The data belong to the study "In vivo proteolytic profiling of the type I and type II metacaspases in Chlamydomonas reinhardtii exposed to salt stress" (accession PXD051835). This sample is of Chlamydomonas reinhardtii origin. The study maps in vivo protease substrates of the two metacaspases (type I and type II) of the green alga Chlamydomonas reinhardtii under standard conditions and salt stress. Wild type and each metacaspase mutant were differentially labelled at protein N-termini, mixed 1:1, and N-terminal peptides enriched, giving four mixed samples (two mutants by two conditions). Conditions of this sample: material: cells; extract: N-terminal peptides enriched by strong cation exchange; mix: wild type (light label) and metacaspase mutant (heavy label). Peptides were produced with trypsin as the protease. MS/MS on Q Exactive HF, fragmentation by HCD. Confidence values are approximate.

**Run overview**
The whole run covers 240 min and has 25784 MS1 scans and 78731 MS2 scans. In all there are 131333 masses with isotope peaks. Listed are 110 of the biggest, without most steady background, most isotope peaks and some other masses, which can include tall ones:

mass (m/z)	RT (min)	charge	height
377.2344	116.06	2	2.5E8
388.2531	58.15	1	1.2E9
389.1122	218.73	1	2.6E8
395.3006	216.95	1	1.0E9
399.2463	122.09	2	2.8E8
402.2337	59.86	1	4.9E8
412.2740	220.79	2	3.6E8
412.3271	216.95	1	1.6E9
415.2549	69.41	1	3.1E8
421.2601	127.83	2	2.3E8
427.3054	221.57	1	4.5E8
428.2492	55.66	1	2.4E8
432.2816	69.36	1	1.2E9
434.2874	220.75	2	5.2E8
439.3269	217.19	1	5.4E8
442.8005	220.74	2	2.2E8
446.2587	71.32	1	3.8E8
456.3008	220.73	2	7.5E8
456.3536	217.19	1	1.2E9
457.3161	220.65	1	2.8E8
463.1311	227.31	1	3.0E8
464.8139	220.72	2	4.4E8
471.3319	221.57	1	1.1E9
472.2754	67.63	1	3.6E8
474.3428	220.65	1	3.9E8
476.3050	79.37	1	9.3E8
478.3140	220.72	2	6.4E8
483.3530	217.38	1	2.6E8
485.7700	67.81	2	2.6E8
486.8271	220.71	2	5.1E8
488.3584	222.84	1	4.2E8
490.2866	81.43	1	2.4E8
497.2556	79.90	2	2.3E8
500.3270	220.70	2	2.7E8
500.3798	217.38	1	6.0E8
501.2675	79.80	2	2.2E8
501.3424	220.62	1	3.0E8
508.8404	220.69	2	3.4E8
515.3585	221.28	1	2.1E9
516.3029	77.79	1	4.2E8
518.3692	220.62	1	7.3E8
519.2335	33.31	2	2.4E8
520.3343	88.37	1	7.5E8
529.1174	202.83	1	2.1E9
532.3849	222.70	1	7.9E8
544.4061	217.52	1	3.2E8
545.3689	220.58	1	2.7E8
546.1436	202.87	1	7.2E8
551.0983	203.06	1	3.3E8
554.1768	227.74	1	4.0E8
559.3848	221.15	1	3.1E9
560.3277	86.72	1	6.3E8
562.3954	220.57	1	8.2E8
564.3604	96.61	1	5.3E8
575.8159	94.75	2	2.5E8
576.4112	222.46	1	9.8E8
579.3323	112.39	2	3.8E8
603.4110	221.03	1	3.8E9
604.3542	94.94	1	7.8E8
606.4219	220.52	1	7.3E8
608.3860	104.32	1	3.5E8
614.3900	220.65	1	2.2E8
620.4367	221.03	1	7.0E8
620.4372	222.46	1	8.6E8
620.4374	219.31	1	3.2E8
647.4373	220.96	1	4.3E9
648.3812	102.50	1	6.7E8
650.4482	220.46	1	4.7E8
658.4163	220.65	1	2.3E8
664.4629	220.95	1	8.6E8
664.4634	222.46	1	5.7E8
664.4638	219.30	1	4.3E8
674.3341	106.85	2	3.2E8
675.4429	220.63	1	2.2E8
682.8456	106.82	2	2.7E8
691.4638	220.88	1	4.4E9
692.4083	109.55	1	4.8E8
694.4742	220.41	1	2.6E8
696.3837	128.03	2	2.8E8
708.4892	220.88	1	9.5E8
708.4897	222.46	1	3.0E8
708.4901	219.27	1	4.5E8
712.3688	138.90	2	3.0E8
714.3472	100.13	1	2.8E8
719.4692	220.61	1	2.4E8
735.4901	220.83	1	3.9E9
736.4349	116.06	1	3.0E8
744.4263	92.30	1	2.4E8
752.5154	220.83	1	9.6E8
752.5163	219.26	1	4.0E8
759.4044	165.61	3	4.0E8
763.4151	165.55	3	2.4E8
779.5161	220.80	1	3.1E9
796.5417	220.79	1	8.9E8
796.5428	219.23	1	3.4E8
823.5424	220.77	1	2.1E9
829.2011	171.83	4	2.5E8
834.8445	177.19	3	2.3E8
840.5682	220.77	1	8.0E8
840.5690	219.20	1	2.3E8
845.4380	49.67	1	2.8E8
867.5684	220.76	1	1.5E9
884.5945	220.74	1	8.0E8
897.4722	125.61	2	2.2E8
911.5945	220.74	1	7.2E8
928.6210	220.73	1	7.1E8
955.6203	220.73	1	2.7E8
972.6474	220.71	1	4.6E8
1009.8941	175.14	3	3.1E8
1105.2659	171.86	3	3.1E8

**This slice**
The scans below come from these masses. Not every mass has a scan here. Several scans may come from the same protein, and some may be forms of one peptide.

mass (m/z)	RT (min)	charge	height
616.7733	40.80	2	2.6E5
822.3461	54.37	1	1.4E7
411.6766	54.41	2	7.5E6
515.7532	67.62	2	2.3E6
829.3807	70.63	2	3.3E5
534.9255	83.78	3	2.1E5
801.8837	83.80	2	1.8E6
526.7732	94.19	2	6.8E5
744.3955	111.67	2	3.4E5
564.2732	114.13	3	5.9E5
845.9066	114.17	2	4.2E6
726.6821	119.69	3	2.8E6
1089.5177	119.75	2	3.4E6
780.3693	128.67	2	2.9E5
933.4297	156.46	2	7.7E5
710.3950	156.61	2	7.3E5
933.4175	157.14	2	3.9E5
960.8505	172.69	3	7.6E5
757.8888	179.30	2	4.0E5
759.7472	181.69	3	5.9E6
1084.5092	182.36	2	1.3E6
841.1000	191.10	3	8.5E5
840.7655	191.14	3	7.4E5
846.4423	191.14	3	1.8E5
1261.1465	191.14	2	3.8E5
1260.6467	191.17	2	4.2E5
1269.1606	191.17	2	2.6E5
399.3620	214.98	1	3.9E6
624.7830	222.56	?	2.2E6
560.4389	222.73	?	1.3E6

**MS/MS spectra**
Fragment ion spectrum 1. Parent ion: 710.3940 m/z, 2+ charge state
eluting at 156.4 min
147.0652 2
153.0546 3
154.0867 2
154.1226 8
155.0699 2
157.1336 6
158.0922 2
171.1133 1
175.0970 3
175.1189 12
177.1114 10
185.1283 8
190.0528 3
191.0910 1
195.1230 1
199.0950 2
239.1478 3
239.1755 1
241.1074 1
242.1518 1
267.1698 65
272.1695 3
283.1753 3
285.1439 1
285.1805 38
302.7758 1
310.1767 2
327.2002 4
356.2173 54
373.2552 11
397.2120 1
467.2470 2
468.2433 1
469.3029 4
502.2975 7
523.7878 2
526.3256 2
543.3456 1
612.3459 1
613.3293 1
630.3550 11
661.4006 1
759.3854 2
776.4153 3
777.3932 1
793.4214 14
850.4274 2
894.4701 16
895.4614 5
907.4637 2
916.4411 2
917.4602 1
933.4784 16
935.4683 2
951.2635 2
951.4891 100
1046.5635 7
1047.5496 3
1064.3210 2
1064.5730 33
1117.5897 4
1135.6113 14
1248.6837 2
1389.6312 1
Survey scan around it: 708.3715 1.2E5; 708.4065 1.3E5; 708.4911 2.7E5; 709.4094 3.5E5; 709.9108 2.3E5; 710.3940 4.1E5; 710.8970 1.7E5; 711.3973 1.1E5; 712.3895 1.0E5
Fragment matches:
| m/z | ion |
|---|---|
| 175.12 | y1 |
| 272.17 | y2 |
| 894.47 | y7 |
| 951.49 | y8 |
| 1064.57 | y9 |
| 356.22 | b3 |
| 469.30 | b4 |
| 526.33 | b5 |
| 158.09 | y1-NH3 |
| 933.48 | y8-H2O |
| 467.25 | y8-H2O++ |
| 1046.56 | y9-H2O |
| 1047.55 | y9-NH3 |
| 523.79 | y9-H2O++ |
| 171.11 | int LG |
Ranked matches:
- ELILGFNTFLPR (prob. 0.65)
From: Histone deacetylase interacting domain-containing protein (CHLRE_03g180800v5, A0A2K3DXQ9), if the peptide is right

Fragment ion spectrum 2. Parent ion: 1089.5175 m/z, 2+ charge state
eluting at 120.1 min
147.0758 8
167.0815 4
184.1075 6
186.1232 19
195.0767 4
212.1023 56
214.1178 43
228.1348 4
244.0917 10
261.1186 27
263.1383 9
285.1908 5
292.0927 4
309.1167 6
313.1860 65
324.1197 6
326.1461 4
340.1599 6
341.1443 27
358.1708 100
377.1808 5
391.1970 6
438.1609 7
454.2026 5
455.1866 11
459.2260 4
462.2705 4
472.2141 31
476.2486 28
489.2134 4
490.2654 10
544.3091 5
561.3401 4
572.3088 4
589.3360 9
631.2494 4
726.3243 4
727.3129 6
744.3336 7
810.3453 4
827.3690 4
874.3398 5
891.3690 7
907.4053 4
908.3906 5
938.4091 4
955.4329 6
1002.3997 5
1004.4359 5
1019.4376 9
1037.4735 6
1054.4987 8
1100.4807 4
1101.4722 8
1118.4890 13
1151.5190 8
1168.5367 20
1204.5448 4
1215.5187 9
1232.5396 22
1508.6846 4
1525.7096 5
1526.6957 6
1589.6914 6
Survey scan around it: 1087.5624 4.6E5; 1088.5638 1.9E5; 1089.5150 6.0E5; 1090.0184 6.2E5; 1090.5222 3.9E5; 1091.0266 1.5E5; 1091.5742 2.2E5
Fragment matches:
| m/z | ion |
|---|---|
| 147.08 | y1 |
| 261.12 | y2 |
| 358.17 | y3 |
| 472.21 | y4 |
| 1589.69 | y14 |
| 214.12 | b2 |
| 313.19 | b3 |
| 476.25 | b4 |
| 589.34 | b5 |
| 244.09 | y2-NH3 |
| 340.16 | y3-H2O |
| 341.14 | y3-NH3 |
| 454.20 | y4-H2O |
| 455.19 | y4-NH3 |
| 1525.71 | y14-CH4SO |
| 459.23 | b4-NH3 |
| 572.31 | b5-NH3 |
| 186.12 | a2 |
| 285.19 | a3 |
| 561.34 | a5 |
| 184.11 | int PN-CO |
| 212.10 | int PN |
| 228.13 | int QV |
| 263.14 | int VY |
| 326.15 | int NPN |
| 489.21 | int M[+15.9949]QVN |
| 631.25 | int PNTGNM[+15.9949] |
Ranked matches:
- NVVYLPNTGNM[+15.9949]LM[+15.9949]QVNPNQ (prob. 0.90)
From: Prohibitin (CHLRE_12g519350v5, A8J633)

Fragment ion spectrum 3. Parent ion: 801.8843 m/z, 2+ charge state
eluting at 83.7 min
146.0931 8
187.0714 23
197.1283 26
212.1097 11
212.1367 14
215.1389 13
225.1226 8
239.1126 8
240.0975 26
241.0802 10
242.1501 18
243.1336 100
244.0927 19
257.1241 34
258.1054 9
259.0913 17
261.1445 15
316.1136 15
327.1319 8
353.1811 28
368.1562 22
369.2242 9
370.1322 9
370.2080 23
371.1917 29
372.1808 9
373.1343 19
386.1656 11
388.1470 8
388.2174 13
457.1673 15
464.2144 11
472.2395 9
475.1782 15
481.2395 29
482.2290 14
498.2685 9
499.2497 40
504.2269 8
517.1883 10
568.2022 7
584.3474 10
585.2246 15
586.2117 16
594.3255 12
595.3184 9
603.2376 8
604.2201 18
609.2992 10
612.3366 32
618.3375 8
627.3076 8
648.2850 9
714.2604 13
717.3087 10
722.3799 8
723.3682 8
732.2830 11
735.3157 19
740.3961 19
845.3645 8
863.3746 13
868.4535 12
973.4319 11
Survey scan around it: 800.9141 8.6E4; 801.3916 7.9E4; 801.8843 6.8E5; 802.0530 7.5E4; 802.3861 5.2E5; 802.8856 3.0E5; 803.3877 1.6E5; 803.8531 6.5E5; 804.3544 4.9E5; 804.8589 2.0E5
Fragment matches:
| m/z | ion |
|---|---|
| 261.14 | y2 |
| 504.23 | y5 |
| 648.29 | y7 |
| 735.32 | y8 |
| 863.37 | y10 |
| 243.13 | b2 |
| 371.19 | b3 |
| 499.25 | b4 |
| 612.34 | b5 |
| 740.40 | b6 |
| 868.45 | b8 |
| 372.18 | y3-H2O |
| 717.31 | y8-H2O |
| 845.36 | y10-H2O |
| 973.43 | y11-H2O |
| 225.12 | b2-H2O |
| 353.18 | b3-H2O |
| 481.24 | b4-H2O |
| 482.23 | b4-NH3 |
| 594.33 | b5-H2O |
| 722.38 | b6-H2O |
| 723.37 | b6-NH3 |
| 215.14 | a2 |
| 187.07 | int GE |
| 241.08 | int EE-H2O |
| 242.15 | int QL |
| 244.09 | int GGE |
| 257.12 | int QQ |
| 259.09 | int EE |
| 316.11 | int GEE |
| 368.16 | int EQQ-H2O |
| 370.21 | int QQL |
| 373.13 | int GGEE |
| 386.17 | int EQQ |
| 498.27 | int QQLQ |
Ranked matches:
- LEQQLQGASGSGGEEL (prob. 0.95)
From: SET domain-containing protein (CHLRE_06g283200v5, A0A2K3DPS8)

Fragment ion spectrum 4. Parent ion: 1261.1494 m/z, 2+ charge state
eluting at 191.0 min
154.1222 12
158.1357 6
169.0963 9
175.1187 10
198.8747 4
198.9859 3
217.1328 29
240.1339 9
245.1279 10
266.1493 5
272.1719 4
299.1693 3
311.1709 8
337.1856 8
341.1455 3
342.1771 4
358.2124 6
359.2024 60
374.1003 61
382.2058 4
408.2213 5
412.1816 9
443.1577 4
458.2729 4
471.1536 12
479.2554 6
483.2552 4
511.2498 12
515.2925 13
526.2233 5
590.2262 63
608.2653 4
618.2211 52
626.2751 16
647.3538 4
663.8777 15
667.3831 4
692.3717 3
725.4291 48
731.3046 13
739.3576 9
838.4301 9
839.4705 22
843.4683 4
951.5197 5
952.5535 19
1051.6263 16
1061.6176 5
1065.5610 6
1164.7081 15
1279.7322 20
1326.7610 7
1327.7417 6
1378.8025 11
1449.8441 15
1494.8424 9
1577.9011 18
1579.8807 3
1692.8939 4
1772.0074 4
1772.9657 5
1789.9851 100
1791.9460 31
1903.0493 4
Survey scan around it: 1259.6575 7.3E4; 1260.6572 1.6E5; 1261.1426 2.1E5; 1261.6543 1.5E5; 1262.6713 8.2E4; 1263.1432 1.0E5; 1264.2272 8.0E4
Fragment matches:
| m/z | ion |
|---|---|
| 175.12 | y1 |
| 359.20 | y3 |
| 458.27 | y4 |
| 515.29 | y5 |
| 725.43 | y7 |
| 839.47 | y8 |
| 952.55 | y9 |
| 1051.63 | y10 |
| 1164.71 | y11 |
| 1279.73 | y12 |
| 1378.80 | y13 |
| 1449.84 | y14 |
| 1577.90 | y16 |
| 1789.99 | y18 |
| 1903.05 | y19 |
| 245.13 | y2-NH3 |
| 342.18 | y3-NH3 |
| 1772.97 | y18-NH3 |
| 299.17 | int GAAV |
| 341.15 | int PDGA |
| 358.21 | int PFL |
| 382.21 | int NPLG |
| 412.18 | int PDGAA |
| 511.25 | int PDGAAV |
Ranked matches:
- QDMPFLPDGAAVDIVLNPLGVPSR (prob. 0.99)
From: DNA-directed RNA polymerase subunit beta C-terminal section (rpoB2, Q8HTL7)

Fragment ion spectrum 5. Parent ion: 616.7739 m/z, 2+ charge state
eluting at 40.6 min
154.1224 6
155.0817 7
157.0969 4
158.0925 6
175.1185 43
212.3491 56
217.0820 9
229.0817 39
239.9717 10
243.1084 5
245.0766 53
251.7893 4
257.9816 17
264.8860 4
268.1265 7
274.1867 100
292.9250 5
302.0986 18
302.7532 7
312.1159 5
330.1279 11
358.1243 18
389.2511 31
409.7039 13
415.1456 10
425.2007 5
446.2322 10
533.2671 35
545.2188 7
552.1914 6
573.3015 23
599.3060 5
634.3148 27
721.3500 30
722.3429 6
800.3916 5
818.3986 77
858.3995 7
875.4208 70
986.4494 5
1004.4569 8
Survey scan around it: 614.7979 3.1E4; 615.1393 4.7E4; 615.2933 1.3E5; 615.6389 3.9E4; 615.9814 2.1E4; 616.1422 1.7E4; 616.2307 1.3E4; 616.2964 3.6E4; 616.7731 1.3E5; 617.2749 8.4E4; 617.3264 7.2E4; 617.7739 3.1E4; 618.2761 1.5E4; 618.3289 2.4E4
Fragment matches:
| m/z | ion |
|---|---|
| 175.12 | y1 |
| 274.19 | y2 |
| 446.23 | y4 |
| 533.27 | y5 |
| 634.31 | y6 |
| 721.35 | y7 |
| 818.40 | y8 |
| 409.70 | y8++ |
| 875.42 | y9 |
| 1004.46 | y10 |
| 229.08 | b2 |
| 358.12 | b3 |
| 415.15 | b4 |
| 158.09 | y1-NH3 |
| 800.39 | y8-H2O |
| 858.40 | y9-NH3 |
| 986.45 | y10-H2O |
| 330.13 | a3 |
| 155.08 | int GP |
| 217.08 | int DE-CO |
| 245.08 | int DE |
| 302.10 | int DEG |
| 545.22 | int PSTSGD |
Ranked matches:
- [+42.0106]-ADEGPSTSGDVR (prob. 0.99)
From: Uncharacterized protein (CHLRE_09g402350v5, A8J1J9)

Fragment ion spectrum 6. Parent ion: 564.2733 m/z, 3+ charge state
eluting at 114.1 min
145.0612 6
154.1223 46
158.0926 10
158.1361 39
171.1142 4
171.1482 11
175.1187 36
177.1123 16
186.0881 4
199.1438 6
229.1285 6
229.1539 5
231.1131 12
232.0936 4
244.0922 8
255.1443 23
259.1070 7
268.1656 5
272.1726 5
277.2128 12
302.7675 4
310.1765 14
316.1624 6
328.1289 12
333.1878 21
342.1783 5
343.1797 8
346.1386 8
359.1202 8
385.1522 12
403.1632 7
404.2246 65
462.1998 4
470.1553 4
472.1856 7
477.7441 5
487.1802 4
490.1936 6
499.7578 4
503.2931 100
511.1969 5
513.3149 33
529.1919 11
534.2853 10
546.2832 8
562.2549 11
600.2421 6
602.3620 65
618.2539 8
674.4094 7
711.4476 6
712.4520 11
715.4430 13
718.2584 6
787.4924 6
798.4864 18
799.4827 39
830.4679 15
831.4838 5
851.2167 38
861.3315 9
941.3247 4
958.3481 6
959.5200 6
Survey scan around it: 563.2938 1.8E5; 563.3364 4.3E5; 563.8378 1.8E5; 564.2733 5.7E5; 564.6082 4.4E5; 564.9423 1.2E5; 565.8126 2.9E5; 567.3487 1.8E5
Fragment matches:
| m/z | ion |
|---|---|
| 175.12 | y1 |
| 333.19 | y3 |
| 404.22 | y4 |
| 503.29 | y5 |
| 602.36 | y6 |
| 715.44 | y7 |
| 830.47 | y8 |
| 959.52 | y9 |
| 259.11 | b2 |
| 346.14 | b3 |
| 403.16 | b4 |
| 490.19 | b5 |
| 618.25 | b7 |
| 861.33 | b9 |
| 158.09 | y1-NH3 |
| 229.13 | y2-NH3 |
| 316.16 | y3-NH3 |
| 328.13 | b3-H2O |
| 385.15 | b4-H2O |
| 472.19 | b5-H2O |
| 600.24 | b7-H2O |
| 958.35 | b10-H2O |
| 231.11 | a2 |
| 462.20 | a5 |
| 145.06 | int SG |
| 171.11 | int VA |
| 171.15 | int VV-CO |
| 186.09 | int AN |
| 199.14 | int VV |
| 232.09 | int SGS |
| 244.09 | int NE |
| 359.12 | int NED |
Ranked matches:
- [-17.0265]-QFSGSGANEDIVVASAR (prob. 0.99)
From: 2-isopropylmalate synthase (CHLRE_06g258733v5, A0A2K3DMI3)

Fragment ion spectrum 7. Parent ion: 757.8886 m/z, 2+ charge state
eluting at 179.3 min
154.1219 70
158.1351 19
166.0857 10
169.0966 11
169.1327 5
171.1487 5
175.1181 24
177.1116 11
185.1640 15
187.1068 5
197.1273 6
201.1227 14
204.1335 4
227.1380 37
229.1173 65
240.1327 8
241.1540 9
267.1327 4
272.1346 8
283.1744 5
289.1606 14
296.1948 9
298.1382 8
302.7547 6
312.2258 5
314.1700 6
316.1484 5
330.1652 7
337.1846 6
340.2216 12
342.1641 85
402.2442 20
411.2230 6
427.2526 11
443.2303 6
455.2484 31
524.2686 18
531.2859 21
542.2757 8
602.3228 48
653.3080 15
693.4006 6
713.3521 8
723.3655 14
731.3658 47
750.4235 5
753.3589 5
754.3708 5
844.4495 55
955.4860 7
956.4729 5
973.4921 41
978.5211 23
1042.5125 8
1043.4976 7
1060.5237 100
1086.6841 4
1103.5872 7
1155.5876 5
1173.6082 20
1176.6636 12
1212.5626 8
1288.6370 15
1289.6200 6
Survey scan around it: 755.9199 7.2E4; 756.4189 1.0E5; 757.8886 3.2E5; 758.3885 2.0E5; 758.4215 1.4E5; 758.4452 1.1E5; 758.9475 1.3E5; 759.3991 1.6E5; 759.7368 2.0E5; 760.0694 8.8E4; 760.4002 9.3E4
Fragment matches:
| m/z | ion |
|---|---|
| 175.12 | y1 |
| 289.16 | y2 |
| 402.24 | y3 |
| 531.29 | y4 |
| 602.32 | y5 |
| 731.37 | y6 |
| 844.45 | y7 |
| 973.49 | y8 |
| 1060.52 | y9 |
| 1173.61 | y10 |
| 1288.64 | y11 |
| 227.14 | b2 |
| 342.16 | b3 |
| 455.25 | b4 |
| 542.28 | b5 |
| 272.13 | y2-NH3 |
| 713.35 | y6-H2O |
| 955.49 | y8-H2O |
| 956.47 | y8-NH3 |
| 1042.51 | y9-H2O |
| 1043.50 | y9-NH3 |
| 1155.59 | y10-H2O |
| 524.27 | b5-H2O |
| 653.31 | b6-H2O |
| 314.17 | a3 |
| 427.25 | a4 |
| 201.12 | int LS |
| 229.12 | int LD |
| 298.14 | int DLS-H2O |
| 316.15 | int DLS |
| 330.17 | int LSE |
Ranked matches:
- [+42.0106]-ALDLSELEAELNR (prob. 0.99)
From: Kinetochore protein SPC25 (CHLRE_16g658600v5, A0A2K3CTF3)

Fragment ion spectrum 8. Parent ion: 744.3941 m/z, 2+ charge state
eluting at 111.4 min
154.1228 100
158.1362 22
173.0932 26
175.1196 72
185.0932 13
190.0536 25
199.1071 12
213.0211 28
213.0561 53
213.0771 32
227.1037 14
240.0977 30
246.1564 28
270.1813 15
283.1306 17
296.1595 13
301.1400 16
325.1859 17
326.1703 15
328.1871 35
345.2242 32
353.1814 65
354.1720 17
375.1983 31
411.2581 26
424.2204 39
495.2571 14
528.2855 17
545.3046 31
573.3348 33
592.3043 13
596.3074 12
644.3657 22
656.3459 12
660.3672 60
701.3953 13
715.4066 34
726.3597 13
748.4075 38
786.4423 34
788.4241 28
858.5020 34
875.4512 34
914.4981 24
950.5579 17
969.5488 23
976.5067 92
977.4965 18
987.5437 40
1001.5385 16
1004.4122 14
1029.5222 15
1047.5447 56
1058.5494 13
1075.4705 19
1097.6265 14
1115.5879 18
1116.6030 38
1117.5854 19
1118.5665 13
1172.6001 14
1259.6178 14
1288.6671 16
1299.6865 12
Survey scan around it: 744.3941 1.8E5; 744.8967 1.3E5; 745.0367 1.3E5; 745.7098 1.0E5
Fragment matches:
| m/z | ion |
|---|---|
| 175.12 | y1 |
| 345.22 | y3 |
| 573.33 | y5 |
| 701.40 | y6 |
| 788.42 | y7 |
| 875.45 | y8 |
| 976.51 | y9 |
| 1047.54 | y10 |
| 1118.57 | y11 |
| 1029.52 | y10-H2O |
| 240.10 | b2-NH3 |
| 353.18 | b3-NH3 |
| 424.22 | b4-NH3 |
| 495.26 | b5-NH3 |
| 596.31 | b6-NH3 |
Ranked matches:
- QQLAATSSQLDGLR (prob. 0.99)
From: CBM20 domain-containing protein (CHLRE_09g394473v5, A8J0B1)

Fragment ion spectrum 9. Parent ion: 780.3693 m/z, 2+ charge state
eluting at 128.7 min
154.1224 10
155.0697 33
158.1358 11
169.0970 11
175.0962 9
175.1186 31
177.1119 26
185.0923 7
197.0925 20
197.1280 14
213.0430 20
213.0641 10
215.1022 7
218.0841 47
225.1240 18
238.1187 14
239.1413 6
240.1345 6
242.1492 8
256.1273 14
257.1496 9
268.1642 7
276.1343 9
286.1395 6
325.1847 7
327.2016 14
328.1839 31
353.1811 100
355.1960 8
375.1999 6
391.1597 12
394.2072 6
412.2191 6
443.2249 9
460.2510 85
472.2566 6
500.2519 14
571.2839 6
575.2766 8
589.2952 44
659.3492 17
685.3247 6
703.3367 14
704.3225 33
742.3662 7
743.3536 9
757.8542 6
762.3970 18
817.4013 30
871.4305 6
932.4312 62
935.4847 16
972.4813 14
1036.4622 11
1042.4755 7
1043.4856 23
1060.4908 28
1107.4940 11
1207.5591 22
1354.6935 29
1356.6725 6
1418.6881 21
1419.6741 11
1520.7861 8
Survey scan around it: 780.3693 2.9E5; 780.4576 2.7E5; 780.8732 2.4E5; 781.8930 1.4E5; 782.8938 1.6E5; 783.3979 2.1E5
Fragment matches:
| m/z | ion |
|---|---|
| 175.12 | y1 |
| 460.25 | y4 |
| 589.30 | y5 |
| 704.32 | y6 |
| 817.40 | y7 |
| 932.43 | y8 |
| 1060.49 | y9 |
| 1207.56 | y10 |
| 225.12 | b2 |
| 353.18 | b3 |
| 500.25 | b4 |
| 443.22 | y4-NH3 |
| 571.28 | y5-H2O |
| 1042.48 | y9-H2O |
| 197.13 | a2 |
| 325.18 | a3 |
| 472.26 | a4 |
| 185.09 | int PS |
| 242.15 | int LQ |
| 276.13 | int QF |
| 286.14 | int PST |
| 391.16 | int FQD |
Ranked matches:
- [-17.0265]-QLQFQDLDEPSTR (prob. 0.99)
From: PHD-type domain-containing protein (CHLRE_01g018200v5, A0A2K3E5Y3)

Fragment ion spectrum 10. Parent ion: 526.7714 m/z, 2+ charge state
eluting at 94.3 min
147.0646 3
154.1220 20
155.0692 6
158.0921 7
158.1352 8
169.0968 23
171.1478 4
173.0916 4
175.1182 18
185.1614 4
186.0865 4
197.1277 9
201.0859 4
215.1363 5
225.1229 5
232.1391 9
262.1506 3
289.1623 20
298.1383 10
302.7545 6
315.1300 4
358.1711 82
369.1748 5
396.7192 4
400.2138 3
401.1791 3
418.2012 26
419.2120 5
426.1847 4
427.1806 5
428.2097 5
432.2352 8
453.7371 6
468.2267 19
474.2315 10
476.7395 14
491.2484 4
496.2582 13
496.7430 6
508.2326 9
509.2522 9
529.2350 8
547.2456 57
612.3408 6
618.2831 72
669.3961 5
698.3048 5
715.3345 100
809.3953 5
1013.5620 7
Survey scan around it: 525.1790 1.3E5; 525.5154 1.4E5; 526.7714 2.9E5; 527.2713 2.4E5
Fragment matches:
| m/z | ion |
|---|---|
| 175.12 | y1 |
| 232.14 | y2 |
| 289.16 | y3 |
| 418.20 | y4 |
| 547.25 | y5 |
| 618.28 | y6 |
| 715.33 | y7 |
| 358.17 | y7++ |
| 225.12 | b2 |
| 158.09 | y1-NH3 |
| 401.18 | y4-NH3 |
| 529.24 | y5-H2O |
| 698.30 | y7-NH3 |
| 197.13 | a2 |
| 169.10 | int PA |
| 173.09 | int AE-CO |
| 201.09 | int AE |
| 298.14 | int PAE |
| 427.18 | int PAEE |
Ranked matches:
- [-17.0265]-QLLPAEEGGR (prob. 0.99)
From: EF-hand domain-containing protein (CHLRE_06g283634v5, A0A2K3DPT9)

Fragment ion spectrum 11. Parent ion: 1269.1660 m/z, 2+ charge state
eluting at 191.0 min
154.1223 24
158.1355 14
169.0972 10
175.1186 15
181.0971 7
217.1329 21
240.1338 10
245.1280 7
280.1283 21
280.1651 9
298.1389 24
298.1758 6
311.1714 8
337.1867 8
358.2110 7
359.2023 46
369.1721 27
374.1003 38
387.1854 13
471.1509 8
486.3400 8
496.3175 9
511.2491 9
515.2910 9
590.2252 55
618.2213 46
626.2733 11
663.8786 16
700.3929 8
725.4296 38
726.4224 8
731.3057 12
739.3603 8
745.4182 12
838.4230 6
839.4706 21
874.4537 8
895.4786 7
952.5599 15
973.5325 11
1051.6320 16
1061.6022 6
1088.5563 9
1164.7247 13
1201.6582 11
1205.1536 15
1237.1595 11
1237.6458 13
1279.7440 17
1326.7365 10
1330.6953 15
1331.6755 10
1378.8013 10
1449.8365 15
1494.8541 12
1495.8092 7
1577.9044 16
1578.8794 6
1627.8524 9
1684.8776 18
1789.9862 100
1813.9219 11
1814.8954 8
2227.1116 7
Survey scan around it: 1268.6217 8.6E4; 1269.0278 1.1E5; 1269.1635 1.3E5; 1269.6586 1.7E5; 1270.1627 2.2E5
Against scan 4, the neutral mass is about 16.03 Da heavier. Recurring here: scan 4's y9, y10, y11, y12, y13, y14, y16 and y18.
Fragment matches:
| m/z | ion |
|---|---|
| 175.12 | y1 |
| 359.20 | y3 |
| 515.29 | y5 |
| 725.43 | y7 |
| 839.47 | y8 |
| 952.56 | y9 |
| 1051.63 | y10 |
| 1164.72 | y11 |
| 1279.74 | y12 |
| 1378.80 | y13 |
| 1449.84 | y14 |
| 1577.90 | y16 |
| 1789.99 | y18 |
| 895.48 | y18++ |
| 245.13 | y2-NH3 |
| 374.10 | b3-NH3 |
| 471.15 | b4-NH3 |
| 618.22 | b5-NH3 |
| 731.31 | b6-NH3 |
| 1237.16 | precursor-CH4SO++ |
| 358.21 | int PFL |
| 511.25 | int PDGAAV |
Ranked matches:
- QDM[+15.9949]PFLPDGAAVDIVLNPLGVPSR (prob. 0.99)
From: DNA-directed RNA polymerase subunit beta C-terminal section (rpoB2, Q8HTL7)

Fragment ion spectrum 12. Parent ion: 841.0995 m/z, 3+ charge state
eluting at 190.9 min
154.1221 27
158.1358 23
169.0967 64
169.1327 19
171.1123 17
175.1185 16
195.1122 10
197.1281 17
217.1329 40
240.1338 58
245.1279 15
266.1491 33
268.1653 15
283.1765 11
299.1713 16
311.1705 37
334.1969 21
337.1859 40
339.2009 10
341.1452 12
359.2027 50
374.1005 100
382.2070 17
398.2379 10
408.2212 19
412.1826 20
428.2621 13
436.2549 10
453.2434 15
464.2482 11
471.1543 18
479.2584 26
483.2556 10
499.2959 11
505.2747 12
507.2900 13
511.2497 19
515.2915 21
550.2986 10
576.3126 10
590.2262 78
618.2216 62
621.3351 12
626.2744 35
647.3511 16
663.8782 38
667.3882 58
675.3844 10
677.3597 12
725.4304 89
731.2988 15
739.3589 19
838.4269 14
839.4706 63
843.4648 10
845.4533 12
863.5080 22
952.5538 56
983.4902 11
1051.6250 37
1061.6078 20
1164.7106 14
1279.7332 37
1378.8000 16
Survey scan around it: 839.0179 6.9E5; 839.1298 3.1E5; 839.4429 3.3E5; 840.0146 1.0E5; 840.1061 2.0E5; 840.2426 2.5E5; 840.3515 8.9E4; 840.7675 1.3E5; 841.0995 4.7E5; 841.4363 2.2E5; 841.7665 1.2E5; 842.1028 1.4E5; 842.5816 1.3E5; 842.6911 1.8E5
The same neutral mass as scan 4, in a different charge state and at about the same time. The peaks in common include scan 4's y5, y7, y8, y9, y10, y11, y12 and y13.
Fragment matches:
| m/z | ion |
|---|---|
| 175.12 | y1 |
| 359.20 | y3 |
| 515.29 | y5 |
| 725.43 | y7 |
| 839.47 | y8 |
| 952.55 | y9 |
| 1051.63 | y10 |
| 1164.71 | y11 |
| 1279.73 | y12 |
| 1378.80 | y13 |
| 268.17 | int PLG |
| 299.17 | int GAAV |
| 341.15 | int PDGA |
| 382.21 | int NPLG |
| 412.18 | int PDGAA |
| 511.25 | int PDGAAV |
Ranked matches:
- QDMPFLPDGAAVDIVLNPLGVPSR (prob. 0.90)
From: DNA-directed RNA polymerase subunit beta C-terminal section (rpoB2, Q8HTL7)

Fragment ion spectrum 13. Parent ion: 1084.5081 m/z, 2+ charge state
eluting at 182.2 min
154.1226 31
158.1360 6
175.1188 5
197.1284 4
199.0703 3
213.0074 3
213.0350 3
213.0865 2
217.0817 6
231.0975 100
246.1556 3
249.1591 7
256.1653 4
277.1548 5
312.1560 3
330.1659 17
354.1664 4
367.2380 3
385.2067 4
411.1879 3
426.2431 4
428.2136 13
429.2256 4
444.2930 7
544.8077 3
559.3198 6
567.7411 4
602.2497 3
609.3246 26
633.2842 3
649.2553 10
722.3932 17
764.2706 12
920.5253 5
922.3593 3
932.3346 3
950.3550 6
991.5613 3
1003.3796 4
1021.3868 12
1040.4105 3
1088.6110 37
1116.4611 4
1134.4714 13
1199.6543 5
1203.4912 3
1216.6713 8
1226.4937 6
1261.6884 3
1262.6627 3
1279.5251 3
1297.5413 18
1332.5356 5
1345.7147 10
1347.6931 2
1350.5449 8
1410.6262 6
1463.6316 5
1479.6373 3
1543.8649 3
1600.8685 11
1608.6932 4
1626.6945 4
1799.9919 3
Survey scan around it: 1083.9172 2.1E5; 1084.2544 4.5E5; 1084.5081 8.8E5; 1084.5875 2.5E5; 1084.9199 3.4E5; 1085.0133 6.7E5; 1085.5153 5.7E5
Fragment matches:
| m/z | ion |
|---|---|
| 231.10 | y2 |
| 330.17 | y3 |
| 277.15 | b2 |
| 633.28 | b6 |
| 1040.41 | b9 |
| 1226.49 | b10 |
| 1297.54 | b11 |
| 1410.63 | b12 |
| 1626.69 | b14 |
| 213.09 | y2-H2O |
| 312.16 | y3-H2O |
| 1279.53 | b11-H2O |
| 1479.64 | b13-H2O |
| 1608.69 | b14-H2O |
| 249.16 | a2 |
Ranked matches:
- YLPDGSYEDWAISELVVPD (prob. 0.99)
From: Uncharacterized protein (CHLRE_01g002200v5, A0A2K3E4T4)

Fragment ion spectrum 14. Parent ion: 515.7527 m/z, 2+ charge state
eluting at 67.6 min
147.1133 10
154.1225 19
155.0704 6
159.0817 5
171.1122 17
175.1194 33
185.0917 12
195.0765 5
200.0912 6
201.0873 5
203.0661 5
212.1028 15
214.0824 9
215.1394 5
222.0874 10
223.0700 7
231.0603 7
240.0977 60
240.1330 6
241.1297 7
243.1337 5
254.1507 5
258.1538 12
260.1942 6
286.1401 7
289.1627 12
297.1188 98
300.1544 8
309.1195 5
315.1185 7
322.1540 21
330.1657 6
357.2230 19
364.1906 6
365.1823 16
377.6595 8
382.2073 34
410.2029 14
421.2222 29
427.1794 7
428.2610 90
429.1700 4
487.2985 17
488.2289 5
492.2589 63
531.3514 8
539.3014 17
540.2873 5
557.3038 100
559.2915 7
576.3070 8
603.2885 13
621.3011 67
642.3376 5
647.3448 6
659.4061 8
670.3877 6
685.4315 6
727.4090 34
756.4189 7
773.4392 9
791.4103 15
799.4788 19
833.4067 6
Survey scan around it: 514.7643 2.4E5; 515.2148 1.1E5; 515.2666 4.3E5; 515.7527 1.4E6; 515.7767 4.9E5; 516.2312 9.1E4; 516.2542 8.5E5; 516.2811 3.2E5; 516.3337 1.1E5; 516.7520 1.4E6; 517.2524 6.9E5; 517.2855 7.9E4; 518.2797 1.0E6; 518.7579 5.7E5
Fragment matches:
| m/z | ion |
|---|---|
| 175.12 | y1 |
| 322.15 | y2 |
| 421.22 | y3 |
| 492.26 | y4 |
| 621.30 | y5 |
| 791.41 | y7 |
| 240.10 | b2 |
| 297.12 | b3 |
| 410.20 | b4 |
| 258.15 | y2-CH4SO |
| 357.22 | y3-CH4SO |
| 428.26 | y4-CH4SO |
| 557.30 | y5-CH4SO |
| 603.29 | y5-H2O |
| 670.39 | y6-CH4SO |
| 727.41 | y7-CH4SO |
| 222.09 | b2-H2O |
| 223.07 | b2-NH3 |
| 212.10 | a2 |
| 382.21 | a4 |
| 171.11 | int GL |
| 201.09 | int EA |
| 215.14 | int LE-CO |
| 243.13 | int LE |
| 300.15 | int GLE |
Ranked matches:
- [-17.0265]-QQGLEAVM[+15.9949]R (prob. 0.99)
From: COP-II coat subunit (CHLRE_01g035850v5, A0A2K3E722)

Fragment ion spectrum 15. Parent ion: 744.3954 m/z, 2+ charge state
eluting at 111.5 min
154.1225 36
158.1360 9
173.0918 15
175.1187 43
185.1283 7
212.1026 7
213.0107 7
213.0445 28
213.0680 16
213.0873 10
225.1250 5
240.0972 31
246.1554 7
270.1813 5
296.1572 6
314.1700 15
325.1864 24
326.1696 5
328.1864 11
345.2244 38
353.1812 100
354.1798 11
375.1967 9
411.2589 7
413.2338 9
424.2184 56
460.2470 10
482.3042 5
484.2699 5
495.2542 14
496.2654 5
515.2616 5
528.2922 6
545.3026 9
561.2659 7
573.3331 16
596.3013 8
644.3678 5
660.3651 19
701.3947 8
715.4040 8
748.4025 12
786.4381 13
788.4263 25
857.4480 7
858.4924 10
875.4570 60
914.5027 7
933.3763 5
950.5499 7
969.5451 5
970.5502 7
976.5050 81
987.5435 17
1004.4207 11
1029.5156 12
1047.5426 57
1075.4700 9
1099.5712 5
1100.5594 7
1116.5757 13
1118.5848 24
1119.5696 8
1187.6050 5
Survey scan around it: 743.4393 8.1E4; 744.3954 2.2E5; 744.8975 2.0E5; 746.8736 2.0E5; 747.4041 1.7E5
The same precursor as scan 8 and at about the same time. The peaks in common include that scan's y3, y5, y6, y7, y8, y9, y10 and y11.
Fragment matches:
| m/z | ion |
|---|---|
| 175.12 | y1 |
| 345.22 | y3 |
| 460.25 | y4 |
| 573.33 | y5 |
| 701.39 | y6 |
| 788.43 | y7 |
| 875.46 | y8 |
| 976.51 | y9 |
| 1047.54 | y10 |
| 1118.58 | y11 |
| 857.45 | y8-H2O |
| 1100.56 | y11-H2O |
| 240.10 | b2-NH3 |
| 353.18 | b3-NH3 |
| 424.22 | b4-NH3 |
| 495.25 | b5-NH3 |
| 596.30 | b6-NH3 |
| 173.09 | int AT |
| 185.13 | int LA |
Ranked matches:
- QQLAATSSQLDGLR (prob. 0.99)
From: CBM20 domain-containing protein (CHLRE_09g394473v5, A8J0B1)

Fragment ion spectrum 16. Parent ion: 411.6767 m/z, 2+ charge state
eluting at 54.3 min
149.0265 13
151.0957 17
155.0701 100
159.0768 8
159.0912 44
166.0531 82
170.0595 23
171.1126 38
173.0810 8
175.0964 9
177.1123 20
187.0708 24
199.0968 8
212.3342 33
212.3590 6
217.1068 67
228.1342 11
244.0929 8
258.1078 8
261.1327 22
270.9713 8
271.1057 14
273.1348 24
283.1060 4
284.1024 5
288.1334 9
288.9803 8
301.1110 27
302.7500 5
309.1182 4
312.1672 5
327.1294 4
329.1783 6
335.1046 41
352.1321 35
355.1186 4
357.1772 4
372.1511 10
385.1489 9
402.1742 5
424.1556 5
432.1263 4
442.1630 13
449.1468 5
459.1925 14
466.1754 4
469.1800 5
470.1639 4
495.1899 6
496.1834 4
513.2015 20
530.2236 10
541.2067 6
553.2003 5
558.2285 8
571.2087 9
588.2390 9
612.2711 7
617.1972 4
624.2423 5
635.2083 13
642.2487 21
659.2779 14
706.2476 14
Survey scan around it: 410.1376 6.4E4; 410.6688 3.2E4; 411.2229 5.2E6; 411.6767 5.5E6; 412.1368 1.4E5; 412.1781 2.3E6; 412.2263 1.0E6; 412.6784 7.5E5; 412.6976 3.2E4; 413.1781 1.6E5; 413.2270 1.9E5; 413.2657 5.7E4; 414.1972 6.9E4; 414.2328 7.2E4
Fragment matches:
| m/z | ion |
|---|---|
| 166.05 | y1 |
| 352.13 | y2 |
| 466.18 | y3 |
| 171.11 | b2 |
| 228.13 | b3 |
| 357.18 | b4 |
| 288.13 | y2-CH4SO |
| 402.17 | y3-CH4SO |
| 449.15 | y3-NH3 |
| 588.24 | y5-CH4SO |
| 635.21 | y5-NH3 |
| 659.28 | y6-CH4SO |
| 706.25 | y6-NH3 |
| 258.11 | int AGE |
| 372.15 | int AGEN |
| 159.09 | imm W |
Ranked matches:
- VAGENWM[+15.9949] (prob. 0.98)
From: Citrate synthase (CHLRE_03g149100v5, A0A2K3DVJ7)

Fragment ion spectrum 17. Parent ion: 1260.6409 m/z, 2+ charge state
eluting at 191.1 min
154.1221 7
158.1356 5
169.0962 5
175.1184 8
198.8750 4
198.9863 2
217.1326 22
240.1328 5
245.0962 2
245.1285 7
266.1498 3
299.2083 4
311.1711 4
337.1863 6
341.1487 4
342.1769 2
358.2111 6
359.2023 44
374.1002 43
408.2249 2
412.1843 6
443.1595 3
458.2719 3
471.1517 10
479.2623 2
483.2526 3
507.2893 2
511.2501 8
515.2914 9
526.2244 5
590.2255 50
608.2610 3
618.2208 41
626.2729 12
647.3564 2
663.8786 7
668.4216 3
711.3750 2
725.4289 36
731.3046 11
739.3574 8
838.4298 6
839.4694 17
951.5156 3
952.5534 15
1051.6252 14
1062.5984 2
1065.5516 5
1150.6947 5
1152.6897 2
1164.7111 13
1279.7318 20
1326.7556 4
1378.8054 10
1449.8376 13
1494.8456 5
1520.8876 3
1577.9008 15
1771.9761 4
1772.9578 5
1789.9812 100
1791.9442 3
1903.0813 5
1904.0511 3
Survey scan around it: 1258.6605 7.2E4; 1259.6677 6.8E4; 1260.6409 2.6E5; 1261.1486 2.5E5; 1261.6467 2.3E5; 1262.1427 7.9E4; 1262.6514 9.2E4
Relative to scan 11, this peptide measures about 17.05 Da lighter. Recurring here: that scan's y9, y10, y11, y12, y13, y14, y16 and y18.
Fragment matches:
| m/z | ion |
|---|---|
| 175.12 | y1 |
| 359.20 | y3 |
| 458.27 | y4 |
| 515.29 | y5 |
| 725.43 | y7 |
| 839.47 | y8 |
| 952.55 | y9 |
| 1051.63 | y10 |
| 1164.71 | y11 |
| 1279.73 | y12 |
| 1378.81 | y13 |
| 1449.84 | y14 |
| 1520.89 | y15 |
| 1577.90 | y16 |
| 1789.98 | y18 |
| 374.10 | b3 |
| 471.15 | b4 |
| 618.22 | b5 |
| 731.30 | b6 |
| 342.18 | y3-NH3 |
| 1771.98 | y18-H2O |
| 1772.96 | y18-NH3 |
| 443.16 | a4 |
| 590.23 | a5 |
| 217.13 | int PF-CO |
| 245.10 | int M[+15.9949]P |
| 245.13 | int PF |
| 358.21 | int PFL |
| 412.18 | int PDGAA |
| 511.25 | int PDGAAV |
Ranked matches:
- [-17.0265]-QDM[+15.9949]PFLPDGAAVDIVLNPLGVPSR (prob. 0.99)
From: DNA-directed RNA polymerase subunit beta C-terminal section (rpoB2, Q8HTL7)

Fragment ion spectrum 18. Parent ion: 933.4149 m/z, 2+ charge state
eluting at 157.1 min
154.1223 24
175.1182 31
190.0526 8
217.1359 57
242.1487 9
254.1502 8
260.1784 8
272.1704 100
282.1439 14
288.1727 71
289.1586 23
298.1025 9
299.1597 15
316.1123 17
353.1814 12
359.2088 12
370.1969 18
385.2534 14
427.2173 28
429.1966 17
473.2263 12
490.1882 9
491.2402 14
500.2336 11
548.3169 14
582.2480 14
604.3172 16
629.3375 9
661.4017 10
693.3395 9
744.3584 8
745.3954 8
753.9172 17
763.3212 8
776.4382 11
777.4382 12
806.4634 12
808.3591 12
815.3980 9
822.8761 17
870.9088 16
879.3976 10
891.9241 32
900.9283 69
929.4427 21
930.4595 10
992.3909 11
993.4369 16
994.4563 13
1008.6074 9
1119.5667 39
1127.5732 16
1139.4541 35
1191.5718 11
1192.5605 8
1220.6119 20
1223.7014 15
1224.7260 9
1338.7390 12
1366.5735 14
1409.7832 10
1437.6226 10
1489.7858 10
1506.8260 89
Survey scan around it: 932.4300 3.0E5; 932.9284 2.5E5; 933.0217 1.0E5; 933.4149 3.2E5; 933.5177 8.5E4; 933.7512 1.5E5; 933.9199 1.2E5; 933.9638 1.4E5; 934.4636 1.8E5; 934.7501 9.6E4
Fragment matches:
| m/z | ion |
|---|---|
| 175.12 | y1 |
| 763.32 | y7 |
| 992.39 | y9 |
| 1139.45 | y10 |
| 1366.57 | y12 |
| 1437.62 | y13 |
| 316.11 | b3 |
| 429.20 | b4 |
| 500.23 | b5 |
| 298.10 | b3-H2O |
Ranked matches:
- [+42.0106]-ASDLANIFNDEEAGSDR (prob. 0.90)
From: Copper responsive regulator 1 (CRR1, Q50H72)

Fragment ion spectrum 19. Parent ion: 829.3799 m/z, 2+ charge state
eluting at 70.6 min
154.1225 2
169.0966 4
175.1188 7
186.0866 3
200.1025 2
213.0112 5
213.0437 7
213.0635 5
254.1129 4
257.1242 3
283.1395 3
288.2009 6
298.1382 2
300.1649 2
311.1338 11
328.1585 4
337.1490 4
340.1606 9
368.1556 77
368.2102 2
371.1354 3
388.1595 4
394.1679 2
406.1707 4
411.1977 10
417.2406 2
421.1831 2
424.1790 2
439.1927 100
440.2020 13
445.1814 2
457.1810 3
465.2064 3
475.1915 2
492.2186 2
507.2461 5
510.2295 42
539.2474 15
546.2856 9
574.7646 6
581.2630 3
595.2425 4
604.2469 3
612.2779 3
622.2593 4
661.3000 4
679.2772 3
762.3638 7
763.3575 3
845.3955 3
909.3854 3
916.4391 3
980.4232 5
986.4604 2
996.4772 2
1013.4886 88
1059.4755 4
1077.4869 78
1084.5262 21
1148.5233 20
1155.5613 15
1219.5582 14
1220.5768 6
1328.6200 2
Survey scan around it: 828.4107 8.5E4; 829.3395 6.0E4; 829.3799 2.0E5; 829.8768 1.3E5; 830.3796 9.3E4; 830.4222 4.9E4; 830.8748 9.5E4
Fragment matches:
| m/z | ion |
|---|---|
| 175.12 | y1 |
| 288.20 | y2 |
| 417.24 | y3 |
| 546.29 | y4 |
| 762.36 | y6 |
| 909.39 | y7 |
| 980.42 | y8 |
| 1077.49 | y9 |
| 539.25 | y9++ |
| 1148.52 | y10 |
| 574.76 | y10++ |
| 1219.56 | y11 |
| 254.11 | b3 |
| 311.13 | b4 |
| 368.16 | b5 |
| 439.19 | b6 |
| 510.23 | b7 |
| 581.26 | b8 |
| 845.40 | y7-CH4SO |
| 916.44 | y8-CH4SO |
| 1013.49 | y9-CH4SO |
| 1059.48 | y9-H2O |
| 507.25 | y9-CH4SO++ |
| 1084.53 | y10-CH4SO |
| 1155.56 | y11-CH4SO |
| 421.18 | b6-H2O |
| 492.22 | b7-H2O |
| 661.30 | b9-NH3 |
| 283.14 | a4 |
| 340.16 | a5 |
| 411.20 | a6 |
| 169.10 | int AP |
| 186.09 | int AGG |
| 200.10 | int AAG |
| 257.12 | int AAGG |
Ranked matches:
- [-17.0265]-QAAGGAAAPAM[+15.9949]TDEELR (prob. 0.99)
From: Transcription factor 25 (CHLRE_11g467639v5, A0A2K3D7J0)

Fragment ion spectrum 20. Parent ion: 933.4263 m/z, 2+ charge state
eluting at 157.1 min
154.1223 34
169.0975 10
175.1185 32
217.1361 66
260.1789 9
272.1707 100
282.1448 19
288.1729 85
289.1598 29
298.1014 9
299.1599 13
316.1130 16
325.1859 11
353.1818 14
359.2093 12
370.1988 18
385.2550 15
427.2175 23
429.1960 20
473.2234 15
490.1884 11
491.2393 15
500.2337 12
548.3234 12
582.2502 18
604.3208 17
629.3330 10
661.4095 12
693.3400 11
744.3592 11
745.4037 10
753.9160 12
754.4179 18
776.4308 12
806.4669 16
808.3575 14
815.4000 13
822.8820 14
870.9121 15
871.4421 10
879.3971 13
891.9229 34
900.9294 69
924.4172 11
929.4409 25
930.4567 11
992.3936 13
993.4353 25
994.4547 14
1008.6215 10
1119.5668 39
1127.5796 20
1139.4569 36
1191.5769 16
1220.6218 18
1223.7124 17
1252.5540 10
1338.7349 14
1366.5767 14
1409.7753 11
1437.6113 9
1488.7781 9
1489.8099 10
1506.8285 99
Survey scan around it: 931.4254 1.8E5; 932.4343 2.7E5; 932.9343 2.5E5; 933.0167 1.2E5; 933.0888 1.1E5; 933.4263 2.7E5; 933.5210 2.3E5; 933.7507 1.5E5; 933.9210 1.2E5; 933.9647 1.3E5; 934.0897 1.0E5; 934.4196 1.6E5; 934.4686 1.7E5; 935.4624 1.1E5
Same precursor as scan 18 and at about the same time. The peaks in common include scan 18's b3, b4, b5, y1, y9, y10, y12 and y13.
Fragment matches:
| m/z | ion |
|---|---|
| 175.12 | y1 |
| 992.39 | y9 |
| 1139.46 | y10 |
| 1252.55 | y11 |
| 1366.58 | y12 |
| 1437.61 | y13 |
| 316.11 | b3 |
| 429.20 | b4 |
| 500.23 | b5 |
| 298.10 | b3-H2O |
Ranked matches:
- [+42.0106]-ASDLANIFNDEEAGSDR (prob. 0.90)
From: Copper responsive regulator 1 (CRR1, Q50H72)

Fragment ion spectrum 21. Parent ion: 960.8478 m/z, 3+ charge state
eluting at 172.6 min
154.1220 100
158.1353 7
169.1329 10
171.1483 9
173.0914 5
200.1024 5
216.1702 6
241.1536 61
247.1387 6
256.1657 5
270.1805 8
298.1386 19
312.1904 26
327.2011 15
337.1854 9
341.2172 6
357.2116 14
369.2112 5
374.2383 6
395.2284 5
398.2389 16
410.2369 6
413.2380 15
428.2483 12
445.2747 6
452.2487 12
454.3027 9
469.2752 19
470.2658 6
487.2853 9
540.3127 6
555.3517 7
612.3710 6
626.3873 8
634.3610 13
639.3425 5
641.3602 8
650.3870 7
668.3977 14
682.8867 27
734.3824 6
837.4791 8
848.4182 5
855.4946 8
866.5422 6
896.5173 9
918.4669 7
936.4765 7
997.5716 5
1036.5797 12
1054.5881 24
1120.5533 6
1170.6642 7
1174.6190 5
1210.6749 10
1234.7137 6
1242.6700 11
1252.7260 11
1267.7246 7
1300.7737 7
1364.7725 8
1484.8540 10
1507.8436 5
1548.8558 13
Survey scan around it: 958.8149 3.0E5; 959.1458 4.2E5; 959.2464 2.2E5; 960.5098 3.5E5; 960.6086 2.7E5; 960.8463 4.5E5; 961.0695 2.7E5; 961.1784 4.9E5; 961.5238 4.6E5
Fragment matches:
| m/z | ion |
|---|---|
| 395.23 | y7++ |
| 1170.66 | y12 |
| 1267.72 | y13 |
| 634.36 | y13++ |
| 1364.77 | y14 |
| 682.89 | y14++ |
| 1548.86 | y16 |
| 1242.67 | y27++ |
| 298.14 | b3 |
| 1174.62 | b13 |
| 1300.77 | y14-CH4SO |
| 1484.85 | y16-CH4SO |
| 1210.67 | y27-CH4SO++ |
| 173.09 | a2 |
Ranked matches:
- [+42.0106]-SAPVPPAAPTSVGSAPSPPPGVGALM[+15.9949]LIAGR (prob. 0.90)
From: PRA1 family protein (CHLRE_01g012500v5, A0A2K3E5J8)

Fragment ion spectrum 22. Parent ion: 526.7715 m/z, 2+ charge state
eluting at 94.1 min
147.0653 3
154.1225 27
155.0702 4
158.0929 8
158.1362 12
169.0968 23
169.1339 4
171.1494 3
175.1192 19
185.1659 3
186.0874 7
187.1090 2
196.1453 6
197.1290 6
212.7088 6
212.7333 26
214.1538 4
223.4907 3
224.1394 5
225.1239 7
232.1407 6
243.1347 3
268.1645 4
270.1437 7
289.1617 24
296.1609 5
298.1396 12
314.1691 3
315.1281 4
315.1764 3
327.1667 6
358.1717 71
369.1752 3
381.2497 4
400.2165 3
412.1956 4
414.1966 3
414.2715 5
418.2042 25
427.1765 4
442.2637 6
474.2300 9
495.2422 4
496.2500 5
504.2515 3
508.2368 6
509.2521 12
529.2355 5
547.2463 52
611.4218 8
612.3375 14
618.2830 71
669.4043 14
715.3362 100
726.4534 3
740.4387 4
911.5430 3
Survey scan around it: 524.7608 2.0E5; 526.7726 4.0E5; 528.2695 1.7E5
The same precursor as scan 10 and at about the same time. The peaks in common include that scan's y1, y2, y3, y4, y5, y6, y7 and y7++.
Fragment matches:
| m/z | ion |
|---|---|
| 175.12 | y1 |
| 232.14 | y2 |
| 289.16 | y3 |
| 418.20 | y4 |
| 547.25 | y5 |
| 618.28 | y6 |
| 715.34 | y7 |
| 358.17 | y7++ |
| 225.12 | b2 |
| 158.09 | y1-NH3 |
| 529.24 | y5-H2O |
| 197.13 | a2 |
| 169.10 | int PA |
| 298.14 | int PAE |
Ranked matches:
- [-17.0265]-QLLPAEEGGR (prob. 0.99)
From: EF-hand domain-containing protein (CHLRE_06g283634v5, A0A2K3DPT9)

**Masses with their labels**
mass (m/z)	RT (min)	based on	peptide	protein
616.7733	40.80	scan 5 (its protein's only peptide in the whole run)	[+42.0106]-ADEGPSTSGDVR	Uncharacterized protein (A8J1J9) (rests on one peptide)
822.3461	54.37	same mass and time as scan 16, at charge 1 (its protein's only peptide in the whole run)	VAGENWM[+15.9949]	Citrate synthase (A0A2K3DVJ7) (rests on one peptide)
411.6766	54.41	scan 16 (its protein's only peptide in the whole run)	VAGENWM[+15.9949]	Citrate synthase (A0A2K3DVJ7) (rests on one peptide)
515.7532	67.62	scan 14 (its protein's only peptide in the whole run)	[-17.0265]-QQGLEAVM[+15.9949]R	COP-II coat subunit (A0A2K3E722) (rests on one peptide)
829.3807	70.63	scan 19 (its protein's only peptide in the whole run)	[-17.0265]-QAAGGAAAPAM[+15.9949]TDEELR	Transcription factor 25 (A0A2K3D7J0) (rests on one peptide)
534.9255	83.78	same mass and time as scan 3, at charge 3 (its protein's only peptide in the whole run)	LEQQLQGASGSGGEEL	SET domain-containing protein (A0A2K3DPS8) (rests on one peptide)
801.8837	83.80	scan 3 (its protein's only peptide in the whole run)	LEQQLQGASGSGGEEL	SET domain-containing protein (A0A2K3DPS8) (rests on one peptide)
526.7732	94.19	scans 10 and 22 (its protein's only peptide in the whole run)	[-17.0265]-QLLPAEEGGR	EF-hand domain-containing protein (A0A2K3DPT9) (rests on one peptide)
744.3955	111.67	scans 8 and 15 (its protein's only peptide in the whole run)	QQLAATSSQLDGLR	CBM20 domain-containing protein (A8J0B1) (rests on one peptide)
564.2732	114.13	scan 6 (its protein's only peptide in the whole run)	[-17.0265]-QFSGSGANEDIVVASAR	2-isopropylmalate synthase (A0A2K3DMI3) (rests on one peptide)
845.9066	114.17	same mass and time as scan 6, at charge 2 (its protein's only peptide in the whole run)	[-17.0265]-QFSGSGANEDIVVASAR	2-isopropylmalate synthase (A0A2K3DMI3) (rests on one peptide)
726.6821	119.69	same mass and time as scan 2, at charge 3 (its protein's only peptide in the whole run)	NVVYLPNTGNM[+15.9949]LM[+15.9949]QVNPNQ	Prohibitin (A8J633) (rests on one peptide)
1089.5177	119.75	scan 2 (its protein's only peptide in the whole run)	NVVYLPNTGNM[+15.9949]LM[+15.9949]QVNPNQ	Prohibitin (A8J633) (rests on one peptide)
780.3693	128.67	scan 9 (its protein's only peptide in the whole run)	[-17.0265]-QLQFQDLDEPSTR	PHD-type domain-containing protein (A0A2K3E5Y3) (rests on one peptide)
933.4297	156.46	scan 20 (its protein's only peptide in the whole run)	[+42.0106]-ASDLANIFNDEEAGSDR	CRR1 (rests on one peptide)
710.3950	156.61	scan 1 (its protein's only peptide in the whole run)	ELILGFNTFLPR (uncertain)	Histone deacetylase interacting domain-containing protein (A0A2K3DXQ9), if the peptide is right (rests on one peptide)
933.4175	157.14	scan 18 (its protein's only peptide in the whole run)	[+42.0106]-ASDLANIFNDEEAGSDR	CRR1 (rests on one peptide)
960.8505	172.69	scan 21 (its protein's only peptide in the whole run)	[+42.0106]-SAPVPPAAPTSVGSAPSPPPGVGALM[+15.9949]LIAGR	PRA1 family protein (A0A2K3E5J8) (rests on one peptide)
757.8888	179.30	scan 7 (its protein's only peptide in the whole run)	[+42.0106]-ALDLSELEAELNR	Kinetochore protein SPC25 (A0A2K3CTF3) (rests on one peptide)
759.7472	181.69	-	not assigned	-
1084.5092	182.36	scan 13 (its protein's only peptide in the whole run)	YLPDGSYEDWAISELVVPD	Uncharacterized protein (A0A2K3E4T4) (rests on one peptide)
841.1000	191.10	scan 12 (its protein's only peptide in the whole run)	QDMPFLPDGAAVDIVLNPLGVPSR	rpoB2 (rests on one peptide)
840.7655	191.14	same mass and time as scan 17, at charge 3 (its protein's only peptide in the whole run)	[-17.0265]-QDM[+15.9949]PFLPDGAAVDIVLNPLGVPSR	rpoB2 (rests on one peptide)
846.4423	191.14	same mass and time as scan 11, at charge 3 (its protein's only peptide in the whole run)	QDM[+15.9949]PFLPDGAAVDIVLNPLGVPSR	rpoB2 (rests on one peptide)
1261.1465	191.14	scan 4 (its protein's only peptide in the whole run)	QDMPFLPDGAAVDIVLNPLGVPSR	rpoB2 (rests on one peptide)
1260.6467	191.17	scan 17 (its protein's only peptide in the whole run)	[-17.0265]-QDM[+15.9949]PFLPDGAAVDIVLNPLGVPSR	rpoB2 (rests on one peptide)
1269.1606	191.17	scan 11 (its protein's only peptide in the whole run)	QDM[+15.9949]PFLPDGAAVDIVLNPLGVPSR	rpoB2 (rests on one peptide)
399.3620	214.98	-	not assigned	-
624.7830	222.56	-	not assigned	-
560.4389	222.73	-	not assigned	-